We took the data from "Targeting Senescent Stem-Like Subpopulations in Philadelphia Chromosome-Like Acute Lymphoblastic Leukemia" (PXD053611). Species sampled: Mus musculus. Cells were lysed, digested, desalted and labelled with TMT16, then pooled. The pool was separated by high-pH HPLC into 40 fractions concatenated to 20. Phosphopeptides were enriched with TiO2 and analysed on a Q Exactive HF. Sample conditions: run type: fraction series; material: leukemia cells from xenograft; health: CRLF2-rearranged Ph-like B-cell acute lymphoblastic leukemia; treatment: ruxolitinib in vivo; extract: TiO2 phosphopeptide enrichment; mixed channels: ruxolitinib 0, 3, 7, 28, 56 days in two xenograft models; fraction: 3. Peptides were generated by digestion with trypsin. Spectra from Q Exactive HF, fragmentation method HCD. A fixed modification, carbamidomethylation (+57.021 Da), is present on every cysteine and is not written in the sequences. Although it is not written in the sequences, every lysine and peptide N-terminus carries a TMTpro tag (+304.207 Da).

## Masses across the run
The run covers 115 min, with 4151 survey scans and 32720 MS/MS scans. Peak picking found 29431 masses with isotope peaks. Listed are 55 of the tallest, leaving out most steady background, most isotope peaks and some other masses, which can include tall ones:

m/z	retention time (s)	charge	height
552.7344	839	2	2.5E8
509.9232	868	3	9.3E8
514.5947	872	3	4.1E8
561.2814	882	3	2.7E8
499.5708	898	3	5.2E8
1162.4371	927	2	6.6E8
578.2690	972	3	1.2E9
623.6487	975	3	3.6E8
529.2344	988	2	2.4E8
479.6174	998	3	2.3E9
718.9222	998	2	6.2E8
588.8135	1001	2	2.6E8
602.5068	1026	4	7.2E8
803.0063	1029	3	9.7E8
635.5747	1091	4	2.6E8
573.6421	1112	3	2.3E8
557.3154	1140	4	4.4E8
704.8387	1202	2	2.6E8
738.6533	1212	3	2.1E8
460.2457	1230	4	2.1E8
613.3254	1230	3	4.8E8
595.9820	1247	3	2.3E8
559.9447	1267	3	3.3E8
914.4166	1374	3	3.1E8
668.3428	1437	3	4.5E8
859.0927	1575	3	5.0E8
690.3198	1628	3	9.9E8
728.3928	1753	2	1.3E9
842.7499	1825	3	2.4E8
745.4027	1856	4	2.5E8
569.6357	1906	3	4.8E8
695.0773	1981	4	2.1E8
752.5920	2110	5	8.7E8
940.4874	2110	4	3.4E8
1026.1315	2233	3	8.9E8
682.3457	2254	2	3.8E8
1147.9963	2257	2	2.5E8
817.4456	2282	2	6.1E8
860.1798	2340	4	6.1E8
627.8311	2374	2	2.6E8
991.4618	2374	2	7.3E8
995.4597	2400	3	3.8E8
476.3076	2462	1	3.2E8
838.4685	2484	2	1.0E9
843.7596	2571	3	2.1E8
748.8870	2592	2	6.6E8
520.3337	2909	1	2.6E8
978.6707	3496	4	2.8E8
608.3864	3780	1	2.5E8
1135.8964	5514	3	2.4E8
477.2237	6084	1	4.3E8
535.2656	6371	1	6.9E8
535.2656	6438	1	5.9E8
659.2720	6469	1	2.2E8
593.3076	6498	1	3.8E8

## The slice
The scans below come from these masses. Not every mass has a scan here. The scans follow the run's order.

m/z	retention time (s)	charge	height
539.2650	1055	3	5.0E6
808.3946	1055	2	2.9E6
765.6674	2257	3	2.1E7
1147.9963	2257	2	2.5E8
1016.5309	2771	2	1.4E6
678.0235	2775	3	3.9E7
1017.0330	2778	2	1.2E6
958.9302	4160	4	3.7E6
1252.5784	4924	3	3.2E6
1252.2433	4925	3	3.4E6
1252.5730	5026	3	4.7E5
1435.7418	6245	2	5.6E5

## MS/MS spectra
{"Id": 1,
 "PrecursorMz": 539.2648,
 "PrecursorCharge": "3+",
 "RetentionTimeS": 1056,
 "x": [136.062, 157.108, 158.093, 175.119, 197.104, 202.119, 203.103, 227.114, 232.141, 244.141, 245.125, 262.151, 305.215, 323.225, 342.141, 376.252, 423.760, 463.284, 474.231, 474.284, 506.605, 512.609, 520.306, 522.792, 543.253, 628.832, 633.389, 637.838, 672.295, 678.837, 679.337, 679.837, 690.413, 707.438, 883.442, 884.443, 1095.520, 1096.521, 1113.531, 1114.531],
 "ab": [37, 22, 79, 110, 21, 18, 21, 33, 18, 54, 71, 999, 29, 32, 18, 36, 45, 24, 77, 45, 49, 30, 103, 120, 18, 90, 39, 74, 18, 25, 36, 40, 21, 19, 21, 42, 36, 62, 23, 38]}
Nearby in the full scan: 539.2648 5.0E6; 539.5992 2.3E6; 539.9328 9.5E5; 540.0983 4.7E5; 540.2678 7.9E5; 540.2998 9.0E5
Peptide candidates:
1) ASGLGRES[Phospho]PDSR, 99%
Peak identities:
m/z 157.108: y1-18
m/z 158.093: y1-17
m/z 175.119: y1
m/z 244.141: y2-18
m/z 245.125: y2-17
m/z 262.151: y2
m/z 305.215: whole tag
m/z 376.252: b1
m/z 423.760: b6^2+
m/z 463.284: b2
m/z 474.231: y4
m/z 506.605: precursor-98^3+
m/z 520.306: b3
m/z 522.792: b8-98^2+
m/z 543.253: y5-98
m/z 628.832: b10-98^2+
m/z 633.389: b4
m/z 672.295: y6-98
m/z 690.413: b5

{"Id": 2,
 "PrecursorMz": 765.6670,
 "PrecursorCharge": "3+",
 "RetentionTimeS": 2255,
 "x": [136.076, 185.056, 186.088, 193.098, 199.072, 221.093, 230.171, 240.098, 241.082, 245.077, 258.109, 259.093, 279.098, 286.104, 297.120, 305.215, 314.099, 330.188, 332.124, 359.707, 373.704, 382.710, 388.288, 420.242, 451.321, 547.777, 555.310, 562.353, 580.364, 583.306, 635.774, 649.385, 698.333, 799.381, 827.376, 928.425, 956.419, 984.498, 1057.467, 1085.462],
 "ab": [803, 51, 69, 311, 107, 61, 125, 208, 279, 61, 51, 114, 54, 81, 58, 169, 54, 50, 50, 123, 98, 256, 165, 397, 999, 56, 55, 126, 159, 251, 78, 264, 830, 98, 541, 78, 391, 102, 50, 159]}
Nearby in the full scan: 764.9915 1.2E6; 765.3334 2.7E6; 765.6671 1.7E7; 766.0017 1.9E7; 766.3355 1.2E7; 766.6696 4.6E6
Peptide candidates:
1) DYDEEEQGYDS[Phospho]EK, 99%
Peak identities:
m/z 136.076: imm. Y
m/z 186.088: int. QG
m/z 193.098: int. GY-28
m/z 221.093: int. GY
m/z 240.098: int. EQ-18
m/z 241.082: int. EE-18
m/z 245.077: int. DE
m/z 258.109: int. EQ
m/z 259.093: int. EE
m/z 279.098: int. YD
m/z 305.215: whole tag
m/z 382.710: y4-98^2+
m/z 420.242: b1
m/z 451.321: y1
m/z 555.310: a2
m/z 562.353: y2-18
m/z 580.364: y2
m/z 583.306: b2
m/z 649.385: y3-98
m/z 698.333: b3
m/z 799.381: a4
m/z 827.376: b4
m/z 928.425: a5
m/z 956.419: b5
m/z 984.498: y6-98
m/z 1057.467: a6
m/z 1085.462: b6

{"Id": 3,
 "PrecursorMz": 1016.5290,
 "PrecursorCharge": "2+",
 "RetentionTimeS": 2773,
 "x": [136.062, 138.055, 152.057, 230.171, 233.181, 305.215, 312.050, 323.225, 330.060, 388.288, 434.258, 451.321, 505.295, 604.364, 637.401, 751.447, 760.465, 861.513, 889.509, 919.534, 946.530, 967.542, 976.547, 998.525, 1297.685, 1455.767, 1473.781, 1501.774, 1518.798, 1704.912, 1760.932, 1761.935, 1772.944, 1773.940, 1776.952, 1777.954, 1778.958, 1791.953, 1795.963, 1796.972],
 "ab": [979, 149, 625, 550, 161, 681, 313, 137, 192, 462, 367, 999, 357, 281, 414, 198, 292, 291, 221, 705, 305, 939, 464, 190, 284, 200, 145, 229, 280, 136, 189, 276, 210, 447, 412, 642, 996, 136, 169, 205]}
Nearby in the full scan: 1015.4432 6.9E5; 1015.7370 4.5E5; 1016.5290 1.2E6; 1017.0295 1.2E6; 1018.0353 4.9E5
Peptide candidates:
1) EAVREGS[Phospho]PANWK, 99%
Peak identities:
m/z 305.215: whole tag
m/z 434.258: b1
m/z 451.321: y1
m/z 505.295: b2
m/z 604.364: b3
m/z 637.401: y2
m/z 751.447: y3
m/z 760.465: b4
m/z 861.513: a5
m/z 889.509: b5
m/z 919.534: y5
m/z 946.530: b6
m/z 967.542: precursor-98^2+
m/z 1297.685: b10-98

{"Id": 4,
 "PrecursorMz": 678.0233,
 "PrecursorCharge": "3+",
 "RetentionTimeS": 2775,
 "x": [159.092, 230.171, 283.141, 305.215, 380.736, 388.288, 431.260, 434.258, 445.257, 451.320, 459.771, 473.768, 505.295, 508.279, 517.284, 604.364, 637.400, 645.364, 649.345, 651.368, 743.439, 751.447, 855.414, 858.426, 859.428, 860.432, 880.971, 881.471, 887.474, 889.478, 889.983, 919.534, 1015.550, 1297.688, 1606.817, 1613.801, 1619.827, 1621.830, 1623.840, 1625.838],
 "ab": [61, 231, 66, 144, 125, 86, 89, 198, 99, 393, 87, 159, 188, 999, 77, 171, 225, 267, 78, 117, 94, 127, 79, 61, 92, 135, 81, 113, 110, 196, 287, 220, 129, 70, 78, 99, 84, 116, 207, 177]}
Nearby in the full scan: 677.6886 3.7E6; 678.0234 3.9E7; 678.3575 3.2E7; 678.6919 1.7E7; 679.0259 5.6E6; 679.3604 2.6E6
Same neutral mass as scan 3, in a different charge state and at about the same time. Shared peaks include scan 3's b1, b2, b3, y1, y2, y3 and y5.
Peptide candidates:
1) EAVREGS[Phospho]PANWK, 99%
Peak identities:
m/z 159.092: imm. W
m/z 283.141: int. PAN
m/z 305.215: whole tag
m/z 380.736: b4^2+
m/z 434.258: b1
m/z 445.257: b5^2+
m/z 451.320: y1
m/z 473.768: b6^2+
m/z 505.295: b2
m/z 508.279: b7-98^2+
m/z 604.364: b3
m/z 637.400: y2
m/z 645.364: precursor-98^3+
m/z 649.345: b10-98^2+
m/z 743.439: b4-17
m/z 751.447: y3
m/z 919.534: y5
m/z 1015.550: b7-98
m/z 1297.688: b10-98

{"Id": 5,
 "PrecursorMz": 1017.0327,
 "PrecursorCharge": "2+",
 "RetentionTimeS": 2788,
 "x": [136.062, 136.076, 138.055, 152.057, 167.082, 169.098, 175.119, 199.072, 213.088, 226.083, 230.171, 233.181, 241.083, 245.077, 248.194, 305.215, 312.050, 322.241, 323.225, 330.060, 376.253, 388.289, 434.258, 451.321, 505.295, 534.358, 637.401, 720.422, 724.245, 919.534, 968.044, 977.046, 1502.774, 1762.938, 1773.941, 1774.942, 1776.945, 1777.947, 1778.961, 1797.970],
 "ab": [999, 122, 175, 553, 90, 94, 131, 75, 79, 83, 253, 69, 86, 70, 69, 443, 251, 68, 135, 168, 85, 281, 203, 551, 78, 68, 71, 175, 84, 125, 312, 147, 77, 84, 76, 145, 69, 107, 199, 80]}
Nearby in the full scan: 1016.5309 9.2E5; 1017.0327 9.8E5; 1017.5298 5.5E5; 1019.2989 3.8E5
Peptide candidates:
1) EAVREGS[Phospho]PANWK via the M+1 peak, 85%
Peak identities:
m/z 305.215: whole tag
m/z 434.258: b1
m/z 451.321: y1
m/z 505.295: b2
m/z 637.401: y2
m/z 919.534: y5

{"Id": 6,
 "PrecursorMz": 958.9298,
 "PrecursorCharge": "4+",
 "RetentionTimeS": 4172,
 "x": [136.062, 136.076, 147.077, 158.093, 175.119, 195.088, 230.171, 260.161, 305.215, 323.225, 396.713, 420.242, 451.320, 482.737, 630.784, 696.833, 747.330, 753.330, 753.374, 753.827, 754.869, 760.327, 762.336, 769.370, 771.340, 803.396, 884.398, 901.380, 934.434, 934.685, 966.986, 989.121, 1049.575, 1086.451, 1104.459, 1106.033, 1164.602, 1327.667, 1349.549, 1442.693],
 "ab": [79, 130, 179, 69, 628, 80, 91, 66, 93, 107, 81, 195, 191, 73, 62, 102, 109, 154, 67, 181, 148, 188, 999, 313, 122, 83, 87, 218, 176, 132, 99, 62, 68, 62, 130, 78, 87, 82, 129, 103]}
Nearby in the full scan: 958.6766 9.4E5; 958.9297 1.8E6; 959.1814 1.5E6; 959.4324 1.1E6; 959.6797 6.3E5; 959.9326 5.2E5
Peptide candidates:
1) DSFDDRGPSLNPVLDYDHGS[Phospho]RSQESGYYDR via the M+1 peak, 80%
2) DSFDDRGPSLNPVLDYDHGSRS[Phospho]QESGYYDR via the M+1 peak, 5%
The site of the modification is ambiguous.
Peak identities, assuming the first:
m/z 136.076: imm. Y
m/z 158.093: y1-17
m/z 175.119: y1
m/z 195.088: int. HG
m/z 305.215: whole tag
m/z 420.242: b1
m/z 630.784: y10^2+
m/z 754.869: b11^2+
m/z 760.327: y6
m/z 762.336: y13-98^2+
m/z 769.370: b4
m/z 803.396: b12^2+
m/z 884.398: b5
m/z 901.380: y15-98^2+
m/z 966.986: b15^2+
m/z 1086.451: y9-18
m/z 1104.459: y9
m/z 1106.033: b17^2+

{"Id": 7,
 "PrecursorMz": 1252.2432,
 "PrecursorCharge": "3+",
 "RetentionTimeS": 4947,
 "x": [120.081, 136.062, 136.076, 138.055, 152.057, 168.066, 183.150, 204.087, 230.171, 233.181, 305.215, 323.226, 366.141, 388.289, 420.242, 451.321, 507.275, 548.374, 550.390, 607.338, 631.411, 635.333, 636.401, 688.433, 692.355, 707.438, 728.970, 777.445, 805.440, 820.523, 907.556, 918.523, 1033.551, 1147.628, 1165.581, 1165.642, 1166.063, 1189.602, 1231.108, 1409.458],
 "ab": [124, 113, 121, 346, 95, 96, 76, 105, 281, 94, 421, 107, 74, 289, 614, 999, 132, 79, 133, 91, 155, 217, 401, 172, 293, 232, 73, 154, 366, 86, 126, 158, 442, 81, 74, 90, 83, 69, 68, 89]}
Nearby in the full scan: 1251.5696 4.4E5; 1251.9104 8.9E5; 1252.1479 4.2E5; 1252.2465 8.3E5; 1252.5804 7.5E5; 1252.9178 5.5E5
Peptide candidates:
1) DSQGLLDSS[Phospho]LM[Oxidation]ASGTASRS[Phospho]EDEESLAGQK via the M+1 peak, 15%
2) DSQGLLDSS[Phospho]LM[Oxidation]ASGTAS[Phospho]RSEDEESLAGQK via the M+1 peak, 10%
3) DSQGLLDSS[Phospho]LM[Oxidation]AS[Phospho]GTASRSEDEESLAGQK via the M+1 peak, 10%
4) DSQGLLDSS[Phospho]LM[Oxidation]ASGT[Phospho]ASRSEDEESLAGQK via the M+1 peak, 5%
The site of the modification is ambiguous.
Peak identities, assuming the first:
m/z 305.215: whole tag
m/z 420.242: b1
m/z 451.321: y1
m/z 507.275: b2
m/z 607.338: a3
m/z 635.333: b3
m/z 636.401: y3
m/z 692.355: b4
m/z 707.438: y4
m/z 777.445: a5
m/z 805.440: b5
m/z 820.523: y5
m/z 907.556: y6
m/z 918.523: b6
m/z 1033.551: b7
m/z 1147.628: y8-18
m/z 1165.642: y8
m/z 1189.602: b9-98

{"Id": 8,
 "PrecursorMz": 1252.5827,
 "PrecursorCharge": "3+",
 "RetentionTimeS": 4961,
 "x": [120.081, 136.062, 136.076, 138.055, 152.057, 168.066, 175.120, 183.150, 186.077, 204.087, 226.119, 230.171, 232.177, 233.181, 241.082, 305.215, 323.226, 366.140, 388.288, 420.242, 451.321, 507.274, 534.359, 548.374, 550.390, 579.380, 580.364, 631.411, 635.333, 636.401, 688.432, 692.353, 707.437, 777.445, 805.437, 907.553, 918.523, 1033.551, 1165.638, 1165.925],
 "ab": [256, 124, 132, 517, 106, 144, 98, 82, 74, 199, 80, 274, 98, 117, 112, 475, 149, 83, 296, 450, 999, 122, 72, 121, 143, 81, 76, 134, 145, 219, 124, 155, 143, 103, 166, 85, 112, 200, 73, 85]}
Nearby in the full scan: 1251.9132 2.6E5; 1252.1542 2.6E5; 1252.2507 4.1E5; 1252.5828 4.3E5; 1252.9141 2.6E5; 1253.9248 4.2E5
Peptide candidates:
1) DSQGLLDS[Phospho]SLM[Oxidation]ASGTASRS[Phospho]EDEESLAGQK via the M+2 peak, 10%
2) DSQGLLDS[Phospho]SLM[Oxidation]ASGTAS[Phospho]RSEDEESLAGQK via the M+2 peak, 10%
3) DSQGLLDS[Phospho]SLM[Oxidation]AS[Phospho]GTASRSEDEESLAGQK via the M+2 peak, 10%
4) DSQGLLDS[Phospho]S[Phospho]LM[Oxidation]ASGTASRSEDEESLAGQK via the M+2 peak, 10%
The site of the modification is ambiguous.
Peak identities, assuming the first:
m/z 305.215: whole tag
m/z 420.242: b1
m/z 451.321: y1
m/z 507.274: b2
m/z 579.380: y2
m/z 635.333: b3
m/z 636.401: y3
m/z 692.353: b4
m/z 707.437: y4
m/z 777.445: a5
m/z 805.437: b5
m/z 907.553: y6
m/z 918.523: b6
m/z 1033.551: b7
m/z 1165.638: y8

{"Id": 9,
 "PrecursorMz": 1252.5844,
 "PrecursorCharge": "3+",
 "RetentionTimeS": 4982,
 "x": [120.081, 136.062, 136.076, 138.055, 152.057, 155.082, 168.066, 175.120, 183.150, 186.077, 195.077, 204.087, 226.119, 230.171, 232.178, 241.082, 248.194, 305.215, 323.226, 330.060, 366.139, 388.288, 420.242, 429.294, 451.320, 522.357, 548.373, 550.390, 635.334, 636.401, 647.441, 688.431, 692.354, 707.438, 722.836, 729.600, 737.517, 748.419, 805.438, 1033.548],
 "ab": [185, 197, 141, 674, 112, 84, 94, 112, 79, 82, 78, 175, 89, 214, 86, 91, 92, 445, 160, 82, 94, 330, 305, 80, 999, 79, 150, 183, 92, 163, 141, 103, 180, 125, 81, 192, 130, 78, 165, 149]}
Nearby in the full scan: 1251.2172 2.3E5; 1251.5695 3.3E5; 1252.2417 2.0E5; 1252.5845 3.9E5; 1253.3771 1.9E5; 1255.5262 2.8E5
Peptide candidates:
1) DSQGLLDS[Phospho]SLM[Oxidation]ASGTASRSEDEES[Phospho]LAGQK via the M+2 peak, 15%
2) DSQGLLDSS[Phospho]LM[Oxidation]ASGTASRSEDEES[Phospho]LAGQK via the M+2 peak, 10%
3) DSQGLLDSSLM[Oxidation]ASGTASRS[Phospho]EDEES[Phospho]LAGQK via the M+2 peak, 5%
4) DSQGLLDSSLM[Oxidation]AS[Phospho]GTASRSEDEES[Phospho]LAGQK via the M+2 peak, 5%
The site of the modification is ambiguous.
Peak identities, assuming the first:
m/z 305.215: whole tag
m/z 420.242: b1
m/z 451.320: y1
m/z 635.334: b3
m/z 636.401: y3
m/z 692.354: b4
m/z 707.438: y4
m/z 805.438: b5
m/z 1033.548: b7

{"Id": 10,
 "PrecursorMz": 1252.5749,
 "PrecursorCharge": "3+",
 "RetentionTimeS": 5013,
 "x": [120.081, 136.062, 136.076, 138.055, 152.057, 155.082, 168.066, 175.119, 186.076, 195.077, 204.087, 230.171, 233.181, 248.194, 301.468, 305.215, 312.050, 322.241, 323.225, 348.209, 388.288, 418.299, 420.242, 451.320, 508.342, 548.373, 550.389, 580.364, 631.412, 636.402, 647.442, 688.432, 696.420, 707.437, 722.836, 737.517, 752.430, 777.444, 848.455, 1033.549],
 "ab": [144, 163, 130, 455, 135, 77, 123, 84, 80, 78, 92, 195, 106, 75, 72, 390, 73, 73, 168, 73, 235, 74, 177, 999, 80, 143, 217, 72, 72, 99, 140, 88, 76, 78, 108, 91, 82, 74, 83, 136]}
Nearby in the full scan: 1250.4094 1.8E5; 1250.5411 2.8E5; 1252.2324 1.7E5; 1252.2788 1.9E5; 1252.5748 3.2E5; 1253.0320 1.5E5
Peptide candidates: no confident match

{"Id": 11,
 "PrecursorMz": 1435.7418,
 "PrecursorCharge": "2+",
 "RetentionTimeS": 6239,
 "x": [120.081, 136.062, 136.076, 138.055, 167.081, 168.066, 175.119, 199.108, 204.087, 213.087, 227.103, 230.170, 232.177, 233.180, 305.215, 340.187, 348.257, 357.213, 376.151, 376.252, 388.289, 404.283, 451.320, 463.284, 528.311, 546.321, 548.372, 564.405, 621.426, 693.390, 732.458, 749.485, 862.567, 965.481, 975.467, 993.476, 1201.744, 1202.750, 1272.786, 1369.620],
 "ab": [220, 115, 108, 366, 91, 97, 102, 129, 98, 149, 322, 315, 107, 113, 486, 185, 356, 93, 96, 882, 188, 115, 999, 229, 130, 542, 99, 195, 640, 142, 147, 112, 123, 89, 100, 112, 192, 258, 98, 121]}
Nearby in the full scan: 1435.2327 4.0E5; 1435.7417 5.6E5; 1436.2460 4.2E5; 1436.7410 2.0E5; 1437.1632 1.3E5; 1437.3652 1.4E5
Peptide candidates:
1) AST[Phospho]FCGTPDYIAPEILQGLK via the M+1 peak, 60%
2) ASTFCGT[Phospho]PDYIAPEILQGLK via the M+1 peak, 35%
The site of the modification is ambiguous.
Peak identities, assuming the first:
m/z 120.081: imm. F
m/z 136.076: imm. Y
m/z 199.108: int. TP
m/z 213.087: int. PD
m/z 227.103: int. PE
m/z 305.215: whole tag
m/z 340.187: int. PEI
m/z 348.257: a1
m/z 376.151: int. PDY
m/z 376.252: b1
m/z 451.320: y1
m/z 463.284: b2
m/z 546.321: b3-98
m/z 564.405: y2
m/z 621.426: y3
m/z 693.390: b4-98
m/z 732.458: y4-17
m/z 749.485: y4
m/z 862.567: y5
m/z 1201.744: y8
m/z 1202.750: y8 isotope
m/z 1272.786: y9

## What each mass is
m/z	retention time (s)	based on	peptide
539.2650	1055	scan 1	ASGLGRES[Phospho]PDSR
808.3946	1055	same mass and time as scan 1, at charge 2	ASGLGRES[Phospho]PDSR
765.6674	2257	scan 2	DYDEEEQGYDS[Phospho]EK
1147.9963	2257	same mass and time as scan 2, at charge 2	DYDEEEQGYDS[Phospho]EK
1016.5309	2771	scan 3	EAVREGS[Phospho]PANWK
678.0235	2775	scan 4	EAVREGS[Phospho]PANWK
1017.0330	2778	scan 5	EAVREGS[Phospho]PANWK via the M+1 peak
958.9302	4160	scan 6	DSFDDRGPSLNPVLDYDHGS[Phospho]RSQESGYYDR via the M+1 peak (site uncertain)
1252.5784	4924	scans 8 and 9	DSQGLLDS[Phospho]SLM[Oxidation]ASGTASRSEDEES[Phospho]LAGQK via the M+2 peak (only a guess)
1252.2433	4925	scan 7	DSQGLLDSS[Phospho]LM[Oxidation]ASGTASRS[Phospho]EDEESLAGQK via the M+1 peak (only a guess)
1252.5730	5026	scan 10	no label
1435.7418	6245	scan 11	AST[Phospho]FCGTPDYIAPEILQGLK via the M+1 peak (site uncertain)